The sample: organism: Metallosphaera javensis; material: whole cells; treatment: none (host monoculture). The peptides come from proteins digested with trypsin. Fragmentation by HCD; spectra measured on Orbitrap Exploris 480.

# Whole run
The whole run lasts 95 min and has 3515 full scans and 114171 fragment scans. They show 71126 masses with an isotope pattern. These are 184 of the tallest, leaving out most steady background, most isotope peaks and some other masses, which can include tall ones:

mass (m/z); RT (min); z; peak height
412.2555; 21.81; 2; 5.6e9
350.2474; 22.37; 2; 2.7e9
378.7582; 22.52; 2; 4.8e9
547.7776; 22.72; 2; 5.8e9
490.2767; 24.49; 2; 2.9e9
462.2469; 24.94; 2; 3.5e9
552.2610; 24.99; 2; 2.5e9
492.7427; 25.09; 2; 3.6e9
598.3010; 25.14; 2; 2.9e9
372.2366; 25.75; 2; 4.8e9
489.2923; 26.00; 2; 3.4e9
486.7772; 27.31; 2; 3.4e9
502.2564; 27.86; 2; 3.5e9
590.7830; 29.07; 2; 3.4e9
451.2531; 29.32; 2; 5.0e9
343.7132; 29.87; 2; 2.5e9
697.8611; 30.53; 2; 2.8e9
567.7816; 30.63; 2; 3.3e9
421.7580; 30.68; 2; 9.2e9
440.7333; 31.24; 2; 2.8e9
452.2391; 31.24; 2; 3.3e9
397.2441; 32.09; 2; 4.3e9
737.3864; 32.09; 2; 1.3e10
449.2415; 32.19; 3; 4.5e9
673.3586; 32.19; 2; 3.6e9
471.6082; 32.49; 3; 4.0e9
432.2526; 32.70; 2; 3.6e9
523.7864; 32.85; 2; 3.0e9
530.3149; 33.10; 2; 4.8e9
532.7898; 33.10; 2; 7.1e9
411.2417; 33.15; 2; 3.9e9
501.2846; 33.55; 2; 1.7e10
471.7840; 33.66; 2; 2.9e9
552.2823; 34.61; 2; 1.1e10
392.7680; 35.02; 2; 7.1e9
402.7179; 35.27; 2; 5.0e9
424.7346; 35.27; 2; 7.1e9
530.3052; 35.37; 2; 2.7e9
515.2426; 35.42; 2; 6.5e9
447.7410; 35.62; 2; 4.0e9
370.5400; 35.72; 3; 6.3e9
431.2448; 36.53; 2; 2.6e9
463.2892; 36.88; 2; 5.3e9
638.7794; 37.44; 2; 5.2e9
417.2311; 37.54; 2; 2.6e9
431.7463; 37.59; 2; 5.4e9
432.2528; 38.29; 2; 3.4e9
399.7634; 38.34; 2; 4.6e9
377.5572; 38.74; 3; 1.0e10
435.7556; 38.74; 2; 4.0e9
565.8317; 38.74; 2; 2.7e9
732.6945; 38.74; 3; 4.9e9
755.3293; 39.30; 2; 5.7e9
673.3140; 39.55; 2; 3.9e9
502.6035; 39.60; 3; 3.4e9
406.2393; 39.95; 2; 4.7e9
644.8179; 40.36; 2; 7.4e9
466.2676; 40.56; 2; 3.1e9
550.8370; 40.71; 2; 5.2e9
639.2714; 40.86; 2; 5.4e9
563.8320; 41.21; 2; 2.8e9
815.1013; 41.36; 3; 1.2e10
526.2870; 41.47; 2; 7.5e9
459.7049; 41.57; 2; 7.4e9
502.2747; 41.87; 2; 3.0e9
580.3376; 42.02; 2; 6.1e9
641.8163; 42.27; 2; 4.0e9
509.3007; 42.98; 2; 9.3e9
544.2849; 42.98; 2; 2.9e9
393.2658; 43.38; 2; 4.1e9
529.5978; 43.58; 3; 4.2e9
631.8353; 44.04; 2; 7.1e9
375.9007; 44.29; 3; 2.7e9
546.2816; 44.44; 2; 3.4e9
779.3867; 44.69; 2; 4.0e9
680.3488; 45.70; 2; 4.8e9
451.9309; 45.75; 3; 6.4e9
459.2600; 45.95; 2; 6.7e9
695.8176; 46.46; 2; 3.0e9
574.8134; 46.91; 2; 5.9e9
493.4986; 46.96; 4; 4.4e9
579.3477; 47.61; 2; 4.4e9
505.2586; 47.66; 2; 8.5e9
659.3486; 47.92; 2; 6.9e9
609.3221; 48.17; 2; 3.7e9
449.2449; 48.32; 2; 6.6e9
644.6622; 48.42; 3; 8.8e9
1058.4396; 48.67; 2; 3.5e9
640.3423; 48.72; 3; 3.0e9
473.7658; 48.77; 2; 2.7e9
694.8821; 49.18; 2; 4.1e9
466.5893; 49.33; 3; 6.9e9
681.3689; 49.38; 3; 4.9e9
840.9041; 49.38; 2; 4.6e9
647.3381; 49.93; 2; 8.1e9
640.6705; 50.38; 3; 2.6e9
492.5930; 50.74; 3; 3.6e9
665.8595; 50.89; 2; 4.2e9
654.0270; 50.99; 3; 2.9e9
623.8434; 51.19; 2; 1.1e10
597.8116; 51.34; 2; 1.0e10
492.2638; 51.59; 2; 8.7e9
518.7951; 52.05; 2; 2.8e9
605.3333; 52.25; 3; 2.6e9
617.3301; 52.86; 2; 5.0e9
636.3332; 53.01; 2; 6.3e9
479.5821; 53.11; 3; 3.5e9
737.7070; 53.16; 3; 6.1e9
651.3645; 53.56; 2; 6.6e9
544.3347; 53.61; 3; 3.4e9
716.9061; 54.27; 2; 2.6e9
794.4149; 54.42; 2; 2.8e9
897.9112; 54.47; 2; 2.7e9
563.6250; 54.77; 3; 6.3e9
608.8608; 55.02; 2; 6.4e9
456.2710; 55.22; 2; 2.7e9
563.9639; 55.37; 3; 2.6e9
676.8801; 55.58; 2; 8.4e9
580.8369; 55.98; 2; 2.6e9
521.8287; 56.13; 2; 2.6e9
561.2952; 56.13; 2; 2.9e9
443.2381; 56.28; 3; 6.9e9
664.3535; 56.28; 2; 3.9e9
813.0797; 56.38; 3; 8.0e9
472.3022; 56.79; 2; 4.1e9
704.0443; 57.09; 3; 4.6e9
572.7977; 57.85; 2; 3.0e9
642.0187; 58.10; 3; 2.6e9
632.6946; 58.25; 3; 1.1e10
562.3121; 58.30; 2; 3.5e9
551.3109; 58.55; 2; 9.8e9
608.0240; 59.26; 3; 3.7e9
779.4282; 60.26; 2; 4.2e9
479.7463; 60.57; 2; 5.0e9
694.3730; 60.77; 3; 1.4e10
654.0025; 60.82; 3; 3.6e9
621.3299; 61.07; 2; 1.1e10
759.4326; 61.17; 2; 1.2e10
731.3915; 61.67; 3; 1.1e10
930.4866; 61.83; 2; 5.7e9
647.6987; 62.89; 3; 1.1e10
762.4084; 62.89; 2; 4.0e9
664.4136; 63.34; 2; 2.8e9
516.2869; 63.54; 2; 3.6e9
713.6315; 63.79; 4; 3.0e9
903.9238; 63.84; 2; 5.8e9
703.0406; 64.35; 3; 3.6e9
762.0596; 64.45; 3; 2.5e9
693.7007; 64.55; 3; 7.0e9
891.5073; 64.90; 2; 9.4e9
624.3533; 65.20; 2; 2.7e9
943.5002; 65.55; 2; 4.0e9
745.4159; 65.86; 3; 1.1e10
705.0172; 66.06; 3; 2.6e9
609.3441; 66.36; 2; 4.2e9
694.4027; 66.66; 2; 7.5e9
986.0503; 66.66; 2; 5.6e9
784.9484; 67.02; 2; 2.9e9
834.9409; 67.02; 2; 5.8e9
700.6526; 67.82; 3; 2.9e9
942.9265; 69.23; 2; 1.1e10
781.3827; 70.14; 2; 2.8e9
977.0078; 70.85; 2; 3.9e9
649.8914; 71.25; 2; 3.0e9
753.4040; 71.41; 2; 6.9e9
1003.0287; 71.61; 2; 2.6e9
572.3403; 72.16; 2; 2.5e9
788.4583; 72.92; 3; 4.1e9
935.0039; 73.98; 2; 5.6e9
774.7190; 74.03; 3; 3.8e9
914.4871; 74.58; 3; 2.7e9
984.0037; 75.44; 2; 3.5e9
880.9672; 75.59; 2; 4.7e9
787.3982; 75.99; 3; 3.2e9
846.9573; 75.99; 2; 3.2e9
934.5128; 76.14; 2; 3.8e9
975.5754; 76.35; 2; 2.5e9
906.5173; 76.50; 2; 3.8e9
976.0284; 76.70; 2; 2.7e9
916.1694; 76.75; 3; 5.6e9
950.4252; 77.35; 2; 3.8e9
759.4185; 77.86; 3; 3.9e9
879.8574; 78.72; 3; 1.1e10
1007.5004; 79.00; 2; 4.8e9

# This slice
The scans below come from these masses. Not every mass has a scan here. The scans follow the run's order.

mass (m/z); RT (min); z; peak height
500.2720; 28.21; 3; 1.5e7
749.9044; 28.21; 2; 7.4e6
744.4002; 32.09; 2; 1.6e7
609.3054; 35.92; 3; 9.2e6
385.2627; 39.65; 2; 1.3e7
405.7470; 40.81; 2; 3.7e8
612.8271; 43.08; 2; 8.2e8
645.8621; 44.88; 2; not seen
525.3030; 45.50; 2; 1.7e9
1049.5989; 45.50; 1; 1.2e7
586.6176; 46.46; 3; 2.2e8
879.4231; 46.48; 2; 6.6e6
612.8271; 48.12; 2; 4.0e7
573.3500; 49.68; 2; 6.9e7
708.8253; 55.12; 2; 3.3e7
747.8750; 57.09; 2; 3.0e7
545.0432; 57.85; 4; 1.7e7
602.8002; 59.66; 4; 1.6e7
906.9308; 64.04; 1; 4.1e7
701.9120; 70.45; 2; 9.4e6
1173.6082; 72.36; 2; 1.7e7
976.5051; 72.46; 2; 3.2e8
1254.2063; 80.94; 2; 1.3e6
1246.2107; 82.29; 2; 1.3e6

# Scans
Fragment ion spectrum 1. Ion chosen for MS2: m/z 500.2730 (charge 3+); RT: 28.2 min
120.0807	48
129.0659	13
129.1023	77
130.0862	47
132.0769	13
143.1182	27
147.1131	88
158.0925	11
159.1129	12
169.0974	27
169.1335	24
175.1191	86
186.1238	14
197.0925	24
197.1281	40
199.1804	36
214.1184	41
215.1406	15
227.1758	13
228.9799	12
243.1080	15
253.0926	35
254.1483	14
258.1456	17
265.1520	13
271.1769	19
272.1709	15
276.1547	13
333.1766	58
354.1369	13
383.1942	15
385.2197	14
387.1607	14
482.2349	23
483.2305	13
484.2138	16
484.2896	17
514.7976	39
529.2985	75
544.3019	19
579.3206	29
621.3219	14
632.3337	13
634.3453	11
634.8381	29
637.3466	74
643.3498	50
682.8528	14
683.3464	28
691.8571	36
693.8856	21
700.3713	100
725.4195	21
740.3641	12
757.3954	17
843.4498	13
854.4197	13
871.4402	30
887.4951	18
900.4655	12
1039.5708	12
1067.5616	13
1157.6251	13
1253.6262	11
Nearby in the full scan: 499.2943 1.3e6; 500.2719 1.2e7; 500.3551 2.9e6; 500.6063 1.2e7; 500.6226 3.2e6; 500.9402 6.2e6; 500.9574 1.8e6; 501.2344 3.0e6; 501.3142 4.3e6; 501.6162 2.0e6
Fragment annotation: -
Leading candidate: none found

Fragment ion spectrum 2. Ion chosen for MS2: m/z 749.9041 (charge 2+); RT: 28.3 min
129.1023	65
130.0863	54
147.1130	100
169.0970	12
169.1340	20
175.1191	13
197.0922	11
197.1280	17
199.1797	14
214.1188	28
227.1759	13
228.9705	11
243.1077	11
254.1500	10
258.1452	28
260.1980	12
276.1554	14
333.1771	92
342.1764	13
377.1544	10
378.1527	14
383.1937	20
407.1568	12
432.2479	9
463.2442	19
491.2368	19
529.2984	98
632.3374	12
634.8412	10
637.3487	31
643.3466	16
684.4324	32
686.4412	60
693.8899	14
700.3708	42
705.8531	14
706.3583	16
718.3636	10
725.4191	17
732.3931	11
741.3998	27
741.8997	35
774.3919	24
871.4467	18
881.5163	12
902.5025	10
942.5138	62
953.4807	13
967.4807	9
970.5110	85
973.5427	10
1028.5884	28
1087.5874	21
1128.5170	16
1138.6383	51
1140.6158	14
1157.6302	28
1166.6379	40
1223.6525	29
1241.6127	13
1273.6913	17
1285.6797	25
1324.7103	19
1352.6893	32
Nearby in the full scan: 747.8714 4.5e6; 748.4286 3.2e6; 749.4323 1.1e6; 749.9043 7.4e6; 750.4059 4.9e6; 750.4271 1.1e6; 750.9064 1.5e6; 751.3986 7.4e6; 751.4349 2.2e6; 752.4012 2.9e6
Fragment annotation: -
Leading candidate: unknown

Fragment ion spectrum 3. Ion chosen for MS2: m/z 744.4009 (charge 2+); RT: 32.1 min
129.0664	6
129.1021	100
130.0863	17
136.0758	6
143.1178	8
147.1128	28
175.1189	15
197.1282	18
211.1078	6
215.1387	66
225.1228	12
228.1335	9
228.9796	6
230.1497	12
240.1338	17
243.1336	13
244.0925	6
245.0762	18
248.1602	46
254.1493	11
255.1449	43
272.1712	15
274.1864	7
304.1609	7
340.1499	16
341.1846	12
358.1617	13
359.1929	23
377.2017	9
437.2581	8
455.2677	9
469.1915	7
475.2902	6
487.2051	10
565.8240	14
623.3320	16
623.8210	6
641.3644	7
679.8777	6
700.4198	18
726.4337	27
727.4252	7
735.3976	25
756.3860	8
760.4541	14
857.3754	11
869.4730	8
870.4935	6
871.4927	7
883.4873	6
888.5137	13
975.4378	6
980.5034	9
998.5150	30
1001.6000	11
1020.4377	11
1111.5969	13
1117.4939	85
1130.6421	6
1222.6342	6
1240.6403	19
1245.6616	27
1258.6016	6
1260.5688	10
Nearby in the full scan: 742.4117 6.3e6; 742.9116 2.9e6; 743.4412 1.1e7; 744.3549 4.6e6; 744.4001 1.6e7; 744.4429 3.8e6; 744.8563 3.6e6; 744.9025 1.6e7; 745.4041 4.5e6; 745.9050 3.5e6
Fragment annotation: -
Leading candidate: no confident match

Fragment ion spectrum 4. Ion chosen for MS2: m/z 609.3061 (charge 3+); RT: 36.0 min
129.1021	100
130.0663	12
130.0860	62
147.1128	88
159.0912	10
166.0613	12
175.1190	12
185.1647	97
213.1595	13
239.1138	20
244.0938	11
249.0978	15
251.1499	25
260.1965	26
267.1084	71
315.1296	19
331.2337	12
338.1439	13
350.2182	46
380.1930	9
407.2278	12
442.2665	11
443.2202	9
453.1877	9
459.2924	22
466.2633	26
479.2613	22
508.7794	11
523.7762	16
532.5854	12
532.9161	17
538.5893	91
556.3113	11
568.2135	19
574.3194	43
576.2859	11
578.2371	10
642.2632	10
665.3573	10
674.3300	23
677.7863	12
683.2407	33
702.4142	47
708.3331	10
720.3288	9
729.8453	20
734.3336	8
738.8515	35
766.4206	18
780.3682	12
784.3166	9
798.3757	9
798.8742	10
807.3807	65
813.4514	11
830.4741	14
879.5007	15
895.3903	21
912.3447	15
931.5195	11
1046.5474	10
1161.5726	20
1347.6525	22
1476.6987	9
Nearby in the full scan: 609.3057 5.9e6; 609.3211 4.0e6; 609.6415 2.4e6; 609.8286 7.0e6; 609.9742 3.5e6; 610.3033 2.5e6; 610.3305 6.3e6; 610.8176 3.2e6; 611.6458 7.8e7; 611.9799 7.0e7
Fragment annotation: y1 at 147.1128; y2 at 260.1965; y3 at 331.2337; y4 at 459.2924; y5 at 574.3194; y6 at 702.4142; y7 at 830.4741; y8 at 931.5195; y8++ at 466.2633; y9 at 1046.5474; y9++ at 523.7762; y10 at 1161.5726; y11 at 1347.6525; y11++ at 674.3300; y12 at 1476.6987; y12++ at 738.8515; y13++ at 807.3807; y13+++ at 538.5893; y14+++ at 576.2859; b2 at 213.1595; b3 at 350.2182; b4 at 479.2613; b6 at 780.3682; b7 at 895.3903; y1-H2O at 129.1021; y1-NH3 at 130.0860; y4-NH3 at 442.2665; y5-H2O at 556.3113; y7-NH3 at 813.4514; y7-NH3++ at 407.2278; y12-H2O++ at 729.8453; y13-H2O++ at 798.3757; y13-NH3++ at 798.8742; a2 at 185.1647; internal HE-CO at 239.1138; internal DQ at 244.0938; internal HE-H2O at 249.0978; internal IH at 251.1499; internal HE at 267.1084; internal DQA at 315.1296; internal IHE at 380.1930; internal HEW at 453.1877; internal HEWD at 568.2135; immonium W at 159.0912
Leading candidate: VIHEWDDTQKDQALK
Probability correct: 99%

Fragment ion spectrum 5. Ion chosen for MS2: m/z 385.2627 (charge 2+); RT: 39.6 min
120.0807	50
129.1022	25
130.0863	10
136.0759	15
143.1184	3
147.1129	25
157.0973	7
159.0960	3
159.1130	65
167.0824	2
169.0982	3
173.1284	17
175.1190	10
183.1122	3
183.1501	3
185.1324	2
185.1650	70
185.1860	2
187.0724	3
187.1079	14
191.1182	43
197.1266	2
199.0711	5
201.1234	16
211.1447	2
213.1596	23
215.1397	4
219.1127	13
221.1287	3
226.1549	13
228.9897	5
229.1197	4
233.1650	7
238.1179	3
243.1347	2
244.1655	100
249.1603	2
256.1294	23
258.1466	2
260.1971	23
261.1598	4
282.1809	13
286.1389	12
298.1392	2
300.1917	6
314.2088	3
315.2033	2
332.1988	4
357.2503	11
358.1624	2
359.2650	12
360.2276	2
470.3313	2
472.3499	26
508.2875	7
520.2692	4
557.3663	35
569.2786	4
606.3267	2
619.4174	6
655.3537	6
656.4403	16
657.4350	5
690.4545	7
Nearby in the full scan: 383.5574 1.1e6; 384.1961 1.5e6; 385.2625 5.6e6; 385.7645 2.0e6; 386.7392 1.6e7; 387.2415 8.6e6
Fragment annotation: y1 at 147.1129; y2 at 244.1655; y3 at 357.2503; y4 at 470.3313; y5 at 557.3663; y6 at 656.4403; b2 at 213.1596; b3 at 300.1917; y1-H2O at 129.1022; y1-NH3 at 130.0863; y2-H2O at 226.1549; b3-H2O at 282.1809; a2 at 185.1650; internal SLL at 314.2088
Leading candidate: IVSLLPK
Probability correct: 99%

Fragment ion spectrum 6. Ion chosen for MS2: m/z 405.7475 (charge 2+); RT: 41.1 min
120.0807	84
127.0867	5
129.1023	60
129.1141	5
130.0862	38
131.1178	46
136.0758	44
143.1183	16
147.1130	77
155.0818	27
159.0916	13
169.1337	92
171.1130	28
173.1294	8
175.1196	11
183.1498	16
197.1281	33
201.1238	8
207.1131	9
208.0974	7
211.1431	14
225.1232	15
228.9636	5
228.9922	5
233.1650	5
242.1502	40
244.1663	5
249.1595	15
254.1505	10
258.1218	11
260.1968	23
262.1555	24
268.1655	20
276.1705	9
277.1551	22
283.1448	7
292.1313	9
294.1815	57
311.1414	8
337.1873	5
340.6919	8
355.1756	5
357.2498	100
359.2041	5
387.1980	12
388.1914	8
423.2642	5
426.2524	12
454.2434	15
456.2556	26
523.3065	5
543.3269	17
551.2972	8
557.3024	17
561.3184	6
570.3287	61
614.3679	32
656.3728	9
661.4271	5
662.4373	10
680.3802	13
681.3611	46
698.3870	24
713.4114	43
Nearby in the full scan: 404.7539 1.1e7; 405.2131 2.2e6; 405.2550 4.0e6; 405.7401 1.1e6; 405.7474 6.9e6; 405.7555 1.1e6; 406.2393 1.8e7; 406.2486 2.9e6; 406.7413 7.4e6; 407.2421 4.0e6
Fragment annotation: y1 at 147.1130; y2 at 260.1968; y3 at 357.2498; y4 at 543.3269; y5 at 614.3679; b2 at 197.1281; b3 at 268.1655; b4 at 454.2434; b5 at 551.2972; y1-H2O at 129.1023; y1-NH3 at 130.0862; a2 at 169.1337; a4 at 426.2524; a5 at 523.3065; internal AWP at 355.1756; immonium W at 159.0916
Leading candidate: PVAWPLK
Probability correct: 95%

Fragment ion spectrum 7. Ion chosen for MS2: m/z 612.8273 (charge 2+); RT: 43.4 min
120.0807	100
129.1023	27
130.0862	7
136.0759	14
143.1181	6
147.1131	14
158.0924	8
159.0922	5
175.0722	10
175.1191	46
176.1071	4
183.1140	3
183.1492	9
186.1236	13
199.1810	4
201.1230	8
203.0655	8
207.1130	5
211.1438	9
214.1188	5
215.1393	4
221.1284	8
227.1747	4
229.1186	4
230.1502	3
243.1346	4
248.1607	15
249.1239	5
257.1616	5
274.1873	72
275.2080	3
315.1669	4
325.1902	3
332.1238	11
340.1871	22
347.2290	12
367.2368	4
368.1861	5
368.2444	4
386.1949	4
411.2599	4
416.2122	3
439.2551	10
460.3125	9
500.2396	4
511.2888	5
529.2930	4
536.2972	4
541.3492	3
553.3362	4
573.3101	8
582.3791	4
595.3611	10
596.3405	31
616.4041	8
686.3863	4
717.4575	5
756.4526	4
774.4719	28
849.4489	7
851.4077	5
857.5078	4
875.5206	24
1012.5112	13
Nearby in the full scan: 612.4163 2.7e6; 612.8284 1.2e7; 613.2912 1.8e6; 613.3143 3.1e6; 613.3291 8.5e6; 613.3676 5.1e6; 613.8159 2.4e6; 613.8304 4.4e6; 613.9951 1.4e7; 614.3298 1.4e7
Fragment annotation: y1 at 147.1131; y2 at 248.1607; y3 at 347.2290; y4 at 460.3125; y6 at 616.4041; y7 at 717.4575; y8 at 774.4719; y9 at 875.5206; b2 at 203.0655; y1-H2O at 129.1023; y1-NH3 at 130.0862; y2-H2O at 230.1502; y9-H2O at 857.5078; b3-H2O at 332.1238; a2 at 175.0722; internal GTGV at 315.1669; immonium F at 120.0807
Leading candidate: DSFTGTGVIVTK
Probability correct: 99%

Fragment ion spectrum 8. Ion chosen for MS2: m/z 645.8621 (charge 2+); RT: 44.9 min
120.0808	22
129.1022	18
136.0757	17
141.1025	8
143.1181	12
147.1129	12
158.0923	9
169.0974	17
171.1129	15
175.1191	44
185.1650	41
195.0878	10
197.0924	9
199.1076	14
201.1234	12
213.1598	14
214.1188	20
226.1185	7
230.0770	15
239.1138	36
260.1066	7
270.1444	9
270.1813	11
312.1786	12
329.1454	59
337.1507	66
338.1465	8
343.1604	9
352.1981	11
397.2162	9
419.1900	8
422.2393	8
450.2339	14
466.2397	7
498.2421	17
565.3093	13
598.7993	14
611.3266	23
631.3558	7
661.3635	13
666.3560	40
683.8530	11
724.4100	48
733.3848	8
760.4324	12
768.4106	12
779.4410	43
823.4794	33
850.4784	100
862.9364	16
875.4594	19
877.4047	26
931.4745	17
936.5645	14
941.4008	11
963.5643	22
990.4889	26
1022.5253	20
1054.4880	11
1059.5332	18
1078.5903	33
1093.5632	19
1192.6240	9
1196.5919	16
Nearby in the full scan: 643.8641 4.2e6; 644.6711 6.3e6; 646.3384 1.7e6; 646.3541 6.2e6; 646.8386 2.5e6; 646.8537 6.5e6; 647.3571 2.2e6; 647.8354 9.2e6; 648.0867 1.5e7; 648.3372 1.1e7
Fragment annotation: y1 at 175.1191; y2 at 312.1786; y4 at 498.2421; y5 at 611.3266; y6 at 724.4100; y7 at 823.4794; y8 at 936.5645; y1-NH3 at 158.0923; b3-H2O at 337.1507; b4-H2O at 450.2339; a2 at 199.1076
Leading candidate: EPQLVILGEHR
Probability correct: 99%

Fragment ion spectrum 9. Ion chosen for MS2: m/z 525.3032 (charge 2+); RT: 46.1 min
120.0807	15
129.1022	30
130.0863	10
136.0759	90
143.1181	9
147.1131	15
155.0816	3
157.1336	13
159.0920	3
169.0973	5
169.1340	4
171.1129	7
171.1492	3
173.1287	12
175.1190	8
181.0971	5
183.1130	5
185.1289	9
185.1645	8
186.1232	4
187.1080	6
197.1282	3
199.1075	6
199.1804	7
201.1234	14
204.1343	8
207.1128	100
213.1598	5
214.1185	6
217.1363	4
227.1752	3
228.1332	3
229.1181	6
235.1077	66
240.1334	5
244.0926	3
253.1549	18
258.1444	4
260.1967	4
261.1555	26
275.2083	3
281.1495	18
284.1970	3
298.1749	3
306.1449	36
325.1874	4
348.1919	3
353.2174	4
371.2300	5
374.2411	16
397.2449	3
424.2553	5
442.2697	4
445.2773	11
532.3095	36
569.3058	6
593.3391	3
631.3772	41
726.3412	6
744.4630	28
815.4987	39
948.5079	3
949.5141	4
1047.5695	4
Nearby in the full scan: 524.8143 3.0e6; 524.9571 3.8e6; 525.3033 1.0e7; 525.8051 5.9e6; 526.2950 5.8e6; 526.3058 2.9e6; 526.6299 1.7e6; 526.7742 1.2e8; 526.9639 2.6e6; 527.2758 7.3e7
Fragment annotation: y1 at 147.1131; y2 at 204.1343; y3 at 261.1555; y4 at 374.2411; y5 at 445.2773; y6 at 532.3095; y7 at 631.3772; y8 at 744.4630; y9 at 815.4987; b2 at 235.1077; b3 at 306.1449; y1-H2O at 129.1022; y1-NH3 at 130.0863; y2-H2O at 186.1232; y2-NH3 at 187.1080; y6-NH3++ at 258.1444; a2 at 207.1128; internal LG-CO at 143.1181; internal AL-CO at 157.1336; internal LG at 171.1129; internal AL at 185.1289; internal LV-CO at 185.1645; internal LV at 213.1598; internal LGG at 228.1332; internal ALV at 284.1970; internal YAL at 348.1919; internal ALVS at 371.2300; immonium Y at 136.0759
Leading candidate: AYALVSALGGK
Probability correct: 99%

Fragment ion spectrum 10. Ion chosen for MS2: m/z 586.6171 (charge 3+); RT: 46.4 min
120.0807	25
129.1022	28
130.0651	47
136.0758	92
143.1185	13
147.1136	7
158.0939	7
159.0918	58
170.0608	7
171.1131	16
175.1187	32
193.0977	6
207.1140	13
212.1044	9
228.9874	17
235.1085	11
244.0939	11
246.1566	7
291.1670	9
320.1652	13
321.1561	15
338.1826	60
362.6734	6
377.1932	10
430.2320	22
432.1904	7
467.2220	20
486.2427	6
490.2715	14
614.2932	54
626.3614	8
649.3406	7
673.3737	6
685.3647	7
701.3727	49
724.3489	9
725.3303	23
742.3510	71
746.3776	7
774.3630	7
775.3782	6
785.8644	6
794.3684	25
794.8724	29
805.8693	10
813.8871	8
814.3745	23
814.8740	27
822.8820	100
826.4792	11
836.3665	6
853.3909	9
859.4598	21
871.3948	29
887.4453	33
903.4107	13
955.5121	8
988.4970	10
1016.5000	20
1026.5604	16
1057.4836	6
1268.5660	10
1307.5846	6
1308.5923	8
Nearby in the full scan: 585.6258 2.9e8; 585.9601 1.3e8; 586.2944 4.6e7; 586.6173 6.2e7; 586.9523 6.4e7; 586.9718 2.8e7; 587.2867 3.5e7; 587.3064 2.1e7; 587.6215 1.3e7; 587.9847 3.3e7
Fragment annotation: y1 at 175.1187; y2 at 338.1826; y3 at 467.2220; y4 at 614.2932; y5 at 742.3510; y6 at 871.3948; y7 at 1057.4836; y9 at 1268.5660; y11++ at 794.3684; y12++ at 822.8820; b2 at 171.1131; b4 at 490.2715; b6 at 701.3727; b7 at 887.4453; b8 at 1016.5000; y1-NH3 at 158.0939; y2-NH3 at 321.1561; y5-H2O at 724.3489; y5-NH3 at 725.3303; y5-H2O++ at 362.6734; y6-H2O at 853.3909; y11-NH3++ at 785.8644; y12-NH3++ at 814.3745; a2 at 143.1185; a6 at 673.3737; a7 at 859.4598; a8 at 988.4970; internal PN at 212.1044; internal GYR at 377.1932; immonium F at 120.0807; immonium Y at 136.0758; immonium W at 159.0918; y11++ isotope at 794.8724; y12-NH3++ isotope at 814.8740
Leading candidate: LGYRPNWEQFEYR
Probability correct: 99%

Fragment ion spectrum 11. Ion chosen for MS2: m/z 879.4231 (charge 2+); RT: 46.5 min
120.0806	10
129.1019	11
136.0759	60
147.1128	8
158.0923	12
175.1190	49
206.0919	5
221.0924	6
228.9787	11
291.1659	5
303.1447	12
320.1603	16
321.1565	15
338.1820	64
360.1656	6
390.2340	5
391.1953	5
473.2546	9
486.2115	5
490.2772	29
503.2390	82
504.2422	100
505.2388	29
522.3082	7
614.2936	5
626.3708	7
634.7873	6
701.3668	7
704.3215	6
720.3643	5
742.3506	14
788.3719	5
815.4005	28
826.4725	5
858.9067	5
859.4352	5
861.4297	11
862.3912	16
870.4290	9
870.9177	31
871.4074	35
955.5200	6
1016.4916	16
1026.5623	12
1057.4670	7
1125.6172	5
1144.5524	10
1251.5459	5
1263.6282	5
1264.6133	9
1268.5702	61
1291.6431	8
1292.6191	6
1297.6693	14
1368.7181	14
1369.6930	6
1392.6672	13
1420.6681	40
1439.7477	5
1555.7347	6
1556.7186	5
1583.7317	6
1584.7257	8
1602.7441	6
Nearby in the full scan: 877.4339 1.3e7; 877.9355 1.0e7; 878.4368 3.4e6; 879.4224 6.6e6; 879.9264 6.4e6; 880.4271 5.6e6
Same neutral mass as scan 10, in a different charge state and at about the same time. Recurring here: scan 10's b6, b8, y1, y2, y4, y5, y7 and y9.
Fragment annotation: y1 at 175.1190; y2 at 338.1820; y4 at 614.2936; y5 at 742.3506; y7 at 1057.4670; y9 at 1268.5702; y9++ at 634.7873; b4 at 490.2772; b6 at 701.3668; b8 at 1016.4916; b9 at 1144.5524; b11 at 1420.6681; b12 at 1583.7317; y1-NH3 at 158.0923; y2-NH3 at 321.1565; y9-NH3 at 1251.5459; y10-NH3++ at 704.3215; b4-NH3 at 473.2546; a11 at 1392.6672; a12 at 1555.7347; prec-NH3++ at 870.9177; internal GY at 221.0924; immonium F at 120.0806; immonium Y at 136.0759; b12 isotope at 1584.7257
Leading candidate: LGYRPNWEQFEYR
Probability correct: 99%

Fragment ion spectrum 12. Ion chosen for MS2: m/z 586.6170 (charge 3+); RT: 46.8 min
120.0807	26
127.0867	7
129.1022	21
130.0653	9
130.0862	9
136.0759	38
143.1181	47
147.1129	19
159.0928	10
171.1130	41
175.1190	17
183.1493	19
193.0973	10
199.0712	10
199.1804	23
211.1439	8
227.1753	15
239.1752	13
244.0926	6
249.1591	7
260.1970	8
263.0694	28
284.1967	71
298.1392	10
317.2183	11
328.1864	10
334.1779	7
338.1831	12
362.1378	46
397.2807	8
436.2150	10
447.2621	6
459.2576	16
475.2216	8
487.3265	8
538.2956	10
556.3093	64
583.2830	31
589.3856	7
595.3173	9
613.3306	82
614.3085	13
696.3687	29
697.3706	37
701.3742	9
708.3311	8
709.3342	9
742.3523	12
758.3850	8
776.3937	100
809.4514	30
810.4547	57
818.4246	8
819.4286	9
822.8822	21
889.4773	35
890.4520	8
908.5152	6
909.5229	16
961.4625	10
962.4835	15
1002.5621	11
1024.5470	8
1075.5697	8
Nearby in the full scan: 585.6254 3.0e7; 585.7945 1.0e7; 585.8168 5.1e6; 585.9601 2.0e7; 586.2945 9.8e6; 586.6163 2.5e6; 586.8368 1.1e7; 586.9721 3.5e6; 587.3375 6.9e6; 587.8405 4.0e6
The same precursor as scan 10 and at about the same time. Recurring here: that scan's b2, b6, y1, y2, y5 and y12++.
Fragment annotation: y1 at 175.1190; y2 at 338.1831; y5 at 742.3523; y12++ at 822.8822; b2 at 171.1130; b3 at 334.1779; b6 at 701.3742; a2 at 143.1181; immonium F at 120.0807; immonium Y at 136.0759; immonium W at 159.0928
Leading candidate: LGYRPNWEQFEYR
Probability correct: 99%
Probably mixed in: NELHVDVEDDTGIGIK [z=3] - y1 at 147.1129; b2 at 244.0926; y2 at 260.1970; y3 at 317.2183; y5 at 487.3265; b6 at 708.3311; y8 at 818.4246

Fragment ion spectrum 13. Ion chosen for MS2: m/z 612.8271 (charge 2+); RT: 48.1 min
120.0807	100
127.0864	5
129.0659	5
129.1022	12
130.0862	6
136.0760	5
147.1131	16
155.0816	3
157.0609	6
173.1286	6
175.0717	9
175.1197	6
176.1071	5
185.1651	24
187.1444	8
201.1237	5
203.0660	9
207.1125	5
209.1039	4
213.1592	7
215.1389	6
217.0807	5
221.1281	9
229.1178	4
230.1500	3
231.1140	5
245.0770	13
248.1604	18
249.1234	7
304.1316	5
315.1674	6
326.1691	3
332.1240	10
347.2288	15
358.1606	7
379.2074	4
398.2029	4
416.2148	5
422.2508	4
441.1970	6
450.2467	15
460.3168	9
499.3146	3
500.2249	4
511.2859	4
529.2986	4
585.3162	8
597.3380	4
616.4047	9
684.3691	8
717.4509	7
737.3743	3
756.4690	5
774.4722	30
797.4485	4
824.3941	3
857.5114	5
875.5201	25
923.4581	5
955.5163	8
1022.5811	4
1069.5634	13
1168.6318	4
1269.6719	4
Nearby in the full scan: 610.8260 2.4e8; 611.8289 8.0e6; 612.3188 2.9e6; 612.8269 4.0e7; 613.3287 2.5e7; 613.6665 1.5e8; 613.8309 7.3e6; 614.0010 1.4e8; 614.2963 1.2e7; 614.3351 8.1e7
The same precursor as scan 7, but 5 min later. Recurring here: that scan's y1, y2, y3, y4, y6, y7, y8 and y9.
Fragment annotation: y1 at 147.1131; y2 at 248.1604; y3 at 347.2288; y4 at 460.3168; y6 at 616.4047; y7 at 717.4509; y8 at 774.4722; y9 at 875.5201; y10 at 1022.5811; b2 at 203.0660; y1-H2O at 129.1022; y1-NH3 at 130.0862; y2-H2O at 230.1500; y8-H2O at 756.4690; y9-H2O at 857.5114; b3-H2O at 332.1240; a2 at 175.0717; internal VT-CO at 173.1286; internal VI-CO at 185.1651; internal VT at 201.1237; internal VI at 213.1592; internal FT-CO at 221.1281; internal FT-H2O at 231.1140; internal FT at 249.1234; internal GTGV at 315.1674; immonium F at 120.0807
Leading candidate: DSFTGTGVIVTK
Probability correct: 99%

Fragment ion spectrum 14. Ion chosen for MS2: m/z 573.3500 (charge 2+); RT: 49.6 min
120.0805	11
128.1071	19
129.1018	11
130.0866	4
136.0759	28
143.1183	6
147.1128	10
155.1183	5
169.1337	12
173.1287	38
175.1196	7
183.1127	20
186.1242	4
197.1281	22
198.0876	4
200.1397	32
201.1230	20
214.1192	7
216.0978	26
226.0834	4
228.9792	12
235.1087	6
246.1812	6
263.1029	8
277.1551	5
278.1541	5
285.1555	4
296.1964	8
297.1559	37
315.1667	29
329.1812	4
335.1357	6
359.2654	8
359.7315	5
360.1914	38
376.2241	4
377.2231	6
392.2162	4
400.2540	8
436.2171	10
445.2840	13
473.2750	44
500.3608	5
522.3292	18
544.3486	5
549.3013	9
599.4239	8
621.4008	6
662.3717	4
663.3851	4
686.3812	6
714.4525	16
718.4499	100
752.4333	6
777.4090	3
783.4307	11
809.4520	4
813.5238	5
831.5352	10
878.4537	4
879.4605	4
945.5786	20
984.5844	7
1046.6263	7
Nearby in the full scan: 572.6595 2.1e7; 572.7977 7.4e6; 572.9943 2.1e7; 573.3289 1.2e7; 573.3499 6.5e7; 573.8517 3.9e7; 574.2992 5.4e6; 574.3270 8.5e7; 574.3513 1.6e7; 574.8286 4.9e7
Fragment annotation: y1 at 147.1128; y2 at 246.1812; y3 at 359.2654; y4 at 522.3292; y5 at 621.4008; y6 at 718.4499; y6++ at 359.7315; y7 at 831.5352; y8 at 945.5786; y9 at 1046.6263; b2 at 201.1230; b3 at 315.1667; y1-H2O at 129.1018; y1-NH3 at 130.0866; b2-H2O at 183.1127; b3-H2O at 297.1559; a2 at 173.1287; internal PV-CO at 169.1337; internal PV at 197.1281; internal TN-H2O at 198.0876; internal TN at 216.0978; internal YI at 277.1551; internal TNI at 329.1812; internal PVY at 360.1914; internal VYI at 376.2241; internal IPVY at 473.2750; immonium Y at 136.0759
Leading candidate: VTNIPVYIVK
Probability correct: 99%

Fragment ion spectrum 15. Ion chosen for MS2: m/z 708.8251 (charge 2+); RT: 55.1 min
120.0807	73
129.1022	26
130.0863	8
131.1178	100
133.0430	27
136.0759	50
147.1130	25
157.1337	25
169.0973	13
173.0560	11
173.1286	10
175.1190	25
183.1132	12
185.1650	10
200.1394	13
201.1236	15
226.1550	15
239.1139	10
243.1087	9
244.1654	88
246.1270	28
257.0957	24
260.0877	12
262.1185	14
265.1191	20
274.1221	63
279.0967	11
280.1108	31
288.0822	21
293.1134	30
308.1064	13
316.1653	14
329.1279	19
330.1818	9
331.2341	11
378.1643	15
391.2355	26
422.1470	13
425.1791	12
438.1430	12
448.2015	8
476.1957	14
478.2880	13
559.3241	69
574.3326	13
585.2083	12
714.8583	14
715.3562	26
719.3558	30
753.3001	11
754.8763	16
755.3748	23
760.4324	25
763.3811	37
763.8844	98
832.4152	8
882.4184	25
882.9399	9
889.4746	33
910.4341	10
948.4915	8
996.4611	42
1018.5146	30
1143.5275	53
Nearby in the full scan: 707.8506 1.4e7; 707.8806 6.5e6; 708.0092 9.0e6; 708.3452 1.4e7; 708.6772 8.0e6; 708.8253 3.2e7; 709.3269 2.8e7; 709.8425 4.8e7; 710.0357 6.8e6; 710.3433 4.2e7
Fragment annotation: y1 at 147.1130; y2 at 244.1654; y3 at 391.2355; y5 at 559.3241; y6 at 719.3558; y7 at 882.4184; y8 at 996.4611; y9 at 1143.5275; b2 at 274.1221; y1-H2O at 129.1022; y1-NH3 at 130.0863; y2-H2O at 226.1550; a2 at 246.1270; internal PAF at 316.1653; internal C(cam)PA at 329.1279; internal C(cam)FN at 422.1470; internal FNY at 425.1791; internal NYC(cam) at 438.1430; internal C(cam)PAF at 476.1957; immonium F at 120.0807; immonium C(cam) at 133.0430; immonium Y at 136.0759
Leading candidate: LC(cam)FNYC(cam)PAFPK
Probability correct: 99%

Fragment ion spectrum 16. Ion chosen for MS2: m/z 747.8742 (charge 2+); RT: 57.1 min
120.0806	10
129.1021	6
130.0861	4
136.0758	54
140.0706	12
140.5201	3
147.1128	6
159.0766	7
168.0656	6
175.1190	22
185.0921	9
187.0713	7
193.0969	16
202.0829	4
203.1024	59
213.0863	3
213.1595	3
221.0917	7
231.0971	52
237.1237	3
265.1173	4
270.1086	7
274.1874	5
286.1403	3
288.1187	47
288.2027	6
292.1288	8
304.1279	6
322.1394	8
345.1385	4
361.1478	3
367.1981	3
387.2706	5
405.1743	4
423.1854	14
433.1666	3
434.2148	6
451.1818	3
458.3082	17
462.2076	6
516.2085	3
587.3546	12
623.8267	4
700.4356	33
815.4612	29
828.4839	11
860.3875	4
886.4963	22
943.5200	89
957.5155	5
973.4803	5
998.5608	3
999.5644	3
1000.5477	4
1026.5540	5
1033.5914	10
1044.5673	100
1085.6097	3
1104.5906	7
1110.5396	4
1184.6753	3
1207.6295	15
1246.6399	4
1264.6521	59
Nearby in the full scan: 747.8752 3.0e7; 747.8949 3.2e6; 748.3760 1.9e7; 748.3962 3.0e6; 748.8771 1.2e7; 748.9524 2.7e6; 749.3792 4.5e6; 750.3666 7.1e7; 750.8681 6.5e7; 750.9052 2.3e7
Fragment annotation: y1 at 175.1190; y2 at 274.1874; y3 at 387.2706; y4 at 458.3082; y5 at 587.3546; y6 at 700.4356; y7 at 815.4612; y8 at 886.4963; y9 at 943.5200; y10 at 1044.5673; y11 at 1207.6295; y12 at 1264.6521; b2 at 231.0971; b3 at 288.1187; b4 at 451.1818; y10-H2O at 1026.5540; y12-H2O at 1246.6399; y12-H2O++ at 623.8267; b2-H2O at 213.0863; b3-H2O at 270.1086; b4-H2O at 433.1666; a2 at 203.1024; a4 at 423.1854; internal TG at 159.0766; internal EG at 187.0713; internal GY-CO at 193.0969; internal LV at 213.1595; internal GY at 221.0917; internal YT-CO at 237.1237; internal YT at 265.1173; internal GYT-H2O at 304.1279; internal GYT at 322.1394; internal TGAD at 345.1385; immonium Y at 136.0758
Leading candidate: TEGYTGADLEALVR
Probability correct: 99%

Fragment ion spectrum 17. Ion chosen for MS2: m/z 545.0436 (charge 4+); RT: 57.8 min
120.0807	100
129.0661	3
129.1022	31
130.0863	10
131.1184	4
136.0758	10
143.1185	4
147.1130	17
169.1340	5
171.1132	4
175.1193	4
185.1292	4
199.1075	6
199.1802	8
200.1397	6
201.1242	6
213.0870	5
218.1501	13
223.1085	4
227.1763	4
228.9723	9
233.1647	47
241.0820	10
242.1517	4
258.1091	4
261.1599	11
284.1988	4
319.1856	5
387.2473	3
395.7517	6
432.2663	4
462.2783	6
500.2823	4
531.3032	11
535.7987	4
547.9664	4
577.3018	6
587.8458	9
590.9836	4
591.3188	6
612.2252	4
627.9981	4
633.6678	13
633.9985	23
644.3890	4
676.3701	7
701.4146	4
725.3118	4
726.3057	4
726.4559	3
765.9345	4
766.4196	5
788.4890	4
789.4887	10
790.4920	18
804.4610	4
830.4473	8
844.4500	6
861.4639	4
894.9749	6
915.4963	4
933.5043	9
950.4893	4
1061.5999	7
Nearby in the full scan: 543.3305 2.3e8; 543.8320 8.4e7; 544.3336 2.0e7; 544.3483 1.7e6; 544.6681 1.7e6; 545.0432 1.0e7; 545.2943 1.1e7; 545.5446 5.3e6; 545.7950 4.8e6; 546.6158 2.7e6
Fragment annotation: y1 at 147.1130; y2 at 218.1501; y4 at 462.2783; y5 at 577.3018; y6 at 676.3701; y7 at 804.4610; y8 at 933.5043; y9 at 1061.5999; y9++ at 531.3032; y10++ at 587.8458; y11++ at 644.3890; y12++ at 701.4146; y13++ at 765.9345; y14++ at 830.4473; y15++ at 894.9749; b2 at 261.1599; y1-H2O at 129.1022; y1-NH3 at 130.0863; y2-H2O at 200.1397; y2-NH3 at 201.1242; y8-H2O at 915.4963; y16-NH3++ at 950.4893; a2 at 233.1647; internal IA at 185.1292; internal II-CO at 199.1802; internal II at 227.1763; internal LQ at 242.1517; internal QE at 258.1091; immonium F at 120.0807
Leading candidate: FLQEEENIIKEKVDMIAK
Probability correct: 99%

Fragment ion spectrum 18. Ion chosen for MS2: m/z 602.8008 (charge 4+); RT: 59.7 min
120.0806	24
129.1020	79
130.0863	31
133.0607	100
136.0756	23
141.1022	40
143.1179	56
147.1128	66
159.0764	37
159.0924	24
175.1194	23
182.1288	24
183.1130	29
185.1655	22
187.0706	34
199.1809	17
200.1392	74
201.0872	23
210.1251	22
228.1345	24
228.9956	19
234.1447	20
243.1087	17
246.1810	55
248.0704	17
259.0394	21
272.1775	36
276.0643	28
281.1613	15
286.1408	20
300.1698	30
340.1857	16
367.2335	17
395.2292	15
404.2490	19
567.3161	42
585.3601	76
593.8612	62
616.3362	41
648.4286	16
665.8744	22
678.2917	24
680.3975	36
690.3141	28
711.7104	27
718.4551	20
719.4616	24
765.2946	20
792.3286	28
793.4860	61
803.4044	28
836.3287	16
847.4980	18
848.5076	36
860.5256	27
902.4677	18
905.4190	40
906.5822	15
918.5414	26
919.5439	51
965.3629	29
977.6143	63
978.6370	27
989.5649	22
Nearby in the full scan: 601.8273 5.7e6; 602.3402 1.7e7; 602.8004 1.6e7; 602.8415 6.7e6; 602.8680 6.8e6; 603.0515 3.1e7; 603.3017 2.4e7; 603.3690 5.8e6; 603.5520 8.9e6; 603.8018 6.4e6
Fragment annotation: y1 at 147.1128; y2 at 246.1810; y5 at 585.3601; y7 at 860.5256; y8 at 989.5649; y10++ at 616.3362; y11++ at 665.8744; y18+++ at 711.7104; b2 at 276.0643; b6 at 765.2946; b7 at 836.3287; b8 at 965.3629; y1-H2O at 129.1020; y1-NH3 at 130.0863; a2 at 248.0704; prec+++ at 803.4044; internal PLE at 340.1857; immonium F at 120.0806
Leading candidate: DC(cam)SEK(me)MAELVNQEFKPLEVK
Probability correct: 65%
Next best: DC(cam)SE(me)KMAELVNQEFKPLEVK (20%)

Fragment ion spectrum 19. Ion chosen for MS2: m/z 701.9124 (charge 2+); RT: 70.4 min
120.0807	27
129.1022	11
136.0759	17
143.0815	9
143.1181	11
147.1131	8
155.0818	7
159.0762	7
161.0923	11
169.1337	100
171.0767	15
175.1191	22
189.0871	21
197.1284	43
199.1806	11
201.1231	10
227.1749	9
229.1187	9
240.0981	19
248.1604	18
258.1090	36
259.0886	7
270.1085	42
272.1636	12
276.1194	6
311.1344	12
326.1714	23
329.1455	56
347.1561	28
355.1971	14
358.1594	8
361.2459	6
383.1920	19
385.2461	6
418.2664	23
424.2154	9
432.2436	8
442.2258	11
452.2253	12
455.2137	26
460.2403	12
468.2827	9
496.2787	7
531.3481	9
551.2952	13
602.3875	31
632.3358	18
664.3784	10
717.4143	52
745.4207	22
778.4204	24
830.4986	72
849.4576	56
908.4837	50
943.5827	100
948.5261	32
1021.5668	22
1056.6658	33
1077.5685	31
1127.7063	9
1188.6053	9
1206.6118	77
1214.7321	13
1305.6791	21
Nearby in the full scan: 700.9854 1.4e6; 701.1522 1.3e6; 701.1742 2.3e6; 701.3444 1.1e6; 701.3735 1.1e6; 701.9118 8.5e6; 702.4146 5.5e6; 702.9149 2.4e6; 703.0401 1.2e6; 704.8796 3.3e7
Fragment annotation: -
Leading candidate: not identified

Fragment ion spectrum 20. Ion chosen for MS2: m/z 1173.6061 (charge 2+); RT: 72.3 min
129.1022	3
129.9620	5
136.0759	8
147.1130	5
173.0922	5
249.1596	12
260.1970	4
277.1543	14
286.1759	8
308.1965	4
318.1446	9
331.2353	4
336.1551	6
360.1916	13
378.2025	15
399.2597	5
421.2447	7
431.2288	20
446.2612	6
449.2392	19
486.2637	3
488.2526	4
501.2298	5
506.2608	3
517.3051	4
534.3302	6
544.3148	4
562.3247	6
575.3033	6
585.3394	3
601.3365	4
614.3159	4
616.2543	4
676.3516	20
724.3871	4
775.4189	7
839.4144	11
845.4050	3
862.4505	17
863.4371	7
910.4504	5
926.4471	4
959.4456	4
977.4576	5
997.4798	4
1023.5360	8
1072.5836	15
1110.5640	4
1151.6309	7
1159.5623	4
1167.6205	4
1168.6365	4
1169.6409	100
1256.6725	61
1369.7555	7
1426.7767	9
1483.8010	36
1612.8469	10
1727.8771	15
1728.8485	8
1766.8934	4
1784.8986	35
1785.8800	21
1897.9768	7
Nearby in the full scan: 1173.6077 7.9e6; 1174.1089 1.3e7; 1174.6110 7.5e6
Fragment annotation: y1 at 147.1130; y2 at 260.1970; y3 at 331.2353; y4 at 446.2612; y5 at 575.3033; y6 at 676.3516; y7 at 775.4189; y8 at 862.4505; y10 at 1072.5836; y11 at 1169.6409; y12 at 1256.6725; y13 at 1369.7555; y14 at 1426.7767; y15 at 1483.8010; y16 at 1612.8469; y17 at 1727.8771; y18 at 1784.8986; y19 at 1897.9768; b2 at 277.1543; b3 at 378.2025; b4 at 449.2392; b5 at 562.3247; b10 at 977.4576; y1-H2O at 129.1022; y11-H2O at 1151.6309; y18-H2O at 1766.8934; b3-H2O at 360.1916; b4-H2O at 431.2288; b5-H2O at 544.3148; b6-H2O at 601.3365; b8-H2O at 845.4050; b10-H2O at 959.4456; b12-H2O at 1159.5623; a2 at 249.1596; a4 at 421.2447; a5 at 534.3302; internal TA at 173.0922; internal TAL at 286.1759; internal PPL at 308.1965; internal YTA-H2O at 318.1446; internal YTA at 336.1551; immonium Y at 136.0759
Leading candidate: IYTALGDEGGISPPLSVTEDALK
Probability correct: 99%

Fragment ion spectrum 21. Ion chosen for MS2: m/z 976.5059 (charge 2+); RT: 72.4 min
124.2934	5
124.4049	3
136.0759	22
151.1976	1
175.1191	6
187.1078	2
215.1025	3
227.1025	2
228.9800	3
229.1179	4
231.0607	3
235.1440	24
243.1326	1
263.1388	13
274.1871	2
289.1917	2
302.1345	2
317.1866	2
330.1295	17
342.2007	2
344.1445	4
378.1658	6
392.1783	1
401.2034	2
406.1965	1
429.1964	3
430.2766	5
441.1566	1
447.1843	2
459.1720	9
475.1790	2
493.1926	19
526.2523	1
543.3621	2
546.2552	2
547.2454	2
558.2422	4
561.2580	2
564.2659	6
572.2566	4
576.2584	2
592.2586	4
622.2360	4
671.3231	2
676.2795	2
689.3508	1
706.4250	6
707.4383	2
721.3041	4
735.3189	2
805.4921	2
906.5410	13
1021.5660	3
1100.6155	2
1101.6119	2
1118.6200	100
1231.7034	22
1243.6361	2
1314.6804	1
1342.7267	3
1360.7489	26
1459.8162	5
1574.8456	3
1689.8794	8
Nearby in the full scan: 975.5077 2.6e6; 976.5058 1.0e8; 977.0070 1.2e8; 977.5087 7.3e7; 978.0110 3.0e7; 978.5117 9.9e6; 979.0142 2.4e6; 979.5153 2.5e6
Fragment annotation: y1 at 175.1191; y2 at 274.1871; y4 at 430.2766; y5 at 543.3621; y6 at 706.4250; y7 at 805.4921; y8 at 906.5410; y9 at 1021.5660; y10 at 1118.6200; y11 at 1231.7034; b3 at 392.1783; b6 at 721.3041; y10-H2O at 1100.6155; internal DV-CO at 187.1078; internal DV at 215.1025; internal ID at 229.1179; internal DD at 231.0607; internal VY-CO at 235.1440; internal VY at 263.1388; internal DDV at 330.1295; internal IDD at 344.1445; internal PN(deam)TVYL at 689.3508; immonium Y at 136.0759; y10-H2O isotope at 1101.6119
Leading candidate: YIDDVDLPN(deam)TVYLGVVR
Probability correct: 95%

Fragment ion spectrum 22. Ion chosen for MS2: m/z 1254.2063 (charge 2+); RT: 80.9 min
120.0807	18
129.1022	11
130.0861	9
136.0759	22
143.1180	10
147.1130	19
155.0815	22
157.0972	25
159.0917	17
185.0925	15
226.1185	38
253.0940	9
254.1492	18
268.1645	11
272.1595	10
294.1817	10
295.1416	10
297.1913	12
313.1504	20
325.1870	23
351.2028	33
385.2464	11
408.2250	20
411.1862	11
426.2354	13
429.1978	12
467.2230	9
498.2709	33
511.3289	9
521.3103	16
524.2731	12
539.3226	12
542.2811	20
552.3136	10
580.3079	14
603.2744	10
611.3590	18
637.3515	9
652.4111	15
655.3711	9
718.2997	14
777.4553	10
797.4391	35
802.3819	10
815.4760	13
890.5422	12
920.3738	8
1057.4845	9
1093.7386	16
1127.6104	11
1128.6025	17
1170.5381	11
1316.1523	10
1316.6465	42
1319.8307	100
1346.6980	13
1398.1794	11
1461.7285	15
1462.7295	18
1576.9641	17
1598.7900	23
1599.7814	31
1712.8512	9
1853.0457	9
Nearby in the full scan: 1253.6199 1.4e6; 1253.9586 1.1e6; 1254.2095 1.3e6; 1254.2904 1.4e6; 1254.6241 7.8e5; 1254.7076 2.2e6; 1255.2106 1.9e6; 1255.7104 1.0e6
Fragment annotation: y1 at 147.1130; y11 at 1093.7386; y13 at 1319.8307; y16 at 1576.9641; y18 at 1853.0457; b4 at 429.1978; b5 at 542.2811; b6 at 655.3711; y1-H2O at 129.1022; y1-NH3 at 130.0861; b4-H2O at 411.1862; b5-H2O at 524.2731; b6-H2O at 637.3515; b10-H2O at 1057.4845
Leading candidate: ELADLIM(ox)EGSIPEPLVAGILVALK
Probability correct: 90%

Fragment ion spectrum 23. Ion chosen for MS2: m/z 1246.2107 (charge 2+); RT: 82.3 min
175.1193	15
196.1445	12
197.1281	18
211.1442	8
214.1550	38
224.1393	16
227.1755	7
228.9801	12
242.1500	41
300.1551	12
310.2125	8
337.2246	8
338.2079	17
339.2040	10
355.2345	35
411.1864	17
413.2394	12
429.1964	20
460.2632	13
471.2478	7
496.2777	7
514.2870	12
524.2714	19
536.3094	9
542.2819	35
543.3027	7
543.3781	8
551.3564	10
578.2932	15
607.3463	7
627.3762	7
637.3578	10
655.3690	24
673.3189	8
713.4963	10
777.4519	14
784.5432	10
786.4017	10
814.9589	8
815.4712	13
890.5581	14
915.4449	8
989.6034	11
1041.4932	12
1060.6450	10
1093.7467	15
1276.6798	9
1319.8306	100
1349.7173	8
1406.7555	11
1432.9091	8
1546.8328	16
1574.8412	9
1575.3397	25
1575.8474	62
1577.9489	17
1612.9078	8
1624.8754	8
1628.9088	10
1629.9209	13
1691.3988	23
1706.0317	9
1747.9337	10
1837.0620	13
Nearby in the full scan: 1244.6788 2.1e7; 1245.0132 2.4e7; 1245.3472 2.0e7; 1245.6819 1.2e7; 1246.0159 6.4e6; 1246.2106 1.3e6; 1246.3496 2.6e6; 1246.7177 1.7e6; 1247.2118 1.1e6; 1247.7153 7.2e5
Against scan 22, the neutral mass is about 15.99 Da lighter. Recurring here: scan 22's b4, b5, b6, y11 and y13. Moved by the same mass: that scan's y18 to 1837.0620.
Fragment annotation: y5 at 543.3781; y7 at 713.4963; y8 at 784.5432; y11 at 1093.7467; y13 at 1319.8306; y14 at 1432.9091; y17 at 1706.0317; y18 at 1837.0620; b4 at 429.1964; b5 at 542.2819; b6 at 655.3690; b7 at 786.4017; b8 at 915.4449; b4-H2O at 411.1864; b5-H2O at 524.2714; b6-H2O at 637.3578; b10-H2O at 1041.4932; a5 at 514.2870; a6 at 627.3762; internal AGI at 242.1500; internal LAD at 300.1551; internal PLV at 310.2125; internal AGIL at 355.2345; internal LADL at 413.2394; internal PEPLV at 536.3094; internal PLVAGI at 551.3564; internal PEPLVA at 607.3463
Leading candidate: ELADLIMEGSIPEPLVAGILVALK
Probability correct: 90%

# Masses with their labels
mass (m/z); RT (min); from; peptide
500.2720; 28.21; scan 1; unknown
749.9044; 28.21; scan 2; unknown
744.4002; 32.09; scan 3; unknown
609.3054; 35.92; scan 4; VIHEWDDTQKDQALK
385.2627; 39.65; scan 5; IVSLLPK
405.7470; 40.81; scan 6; PVAWPLK
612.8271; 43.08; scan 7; DSFTGTGVIVTK
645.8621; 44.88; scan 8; EPQLVILGEHR
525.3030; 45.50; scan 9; AYALVSALGGK
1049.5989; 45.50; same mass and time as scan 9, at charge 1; AYALVSALGGK
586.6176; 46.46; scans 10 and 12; LGYRPNWEQFEYR
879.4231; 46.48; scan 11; LGYRPNWEQFEYR
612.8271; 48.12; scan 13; DSFTGTGVIVTK
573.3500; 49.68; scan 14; VTNIPVYIVK
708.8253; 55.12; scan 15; LC(cam)FNYC(cam)PAFPK
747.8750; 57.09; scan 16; TEGYTGADLEALVR
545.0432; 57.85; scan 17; FLQEEENIIKEKVDMIAK
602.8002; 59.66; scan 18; DC(cam)SEK(me)MAELVNQEFKPLEVK (site uncertain)
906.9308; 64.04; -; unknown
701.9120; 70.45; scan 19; unknown
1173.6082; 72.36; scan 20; IYTALGDEGGISPPLSVTEDALK
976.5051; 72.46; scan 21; YIDDVDLPN(deam)TVYLGVVR
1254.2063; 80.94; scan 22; ELADLIM(ox)EGSIPEPLVAGILVALK
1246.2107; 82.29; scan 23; ELADLIMEGSIPEPLVAGILVALK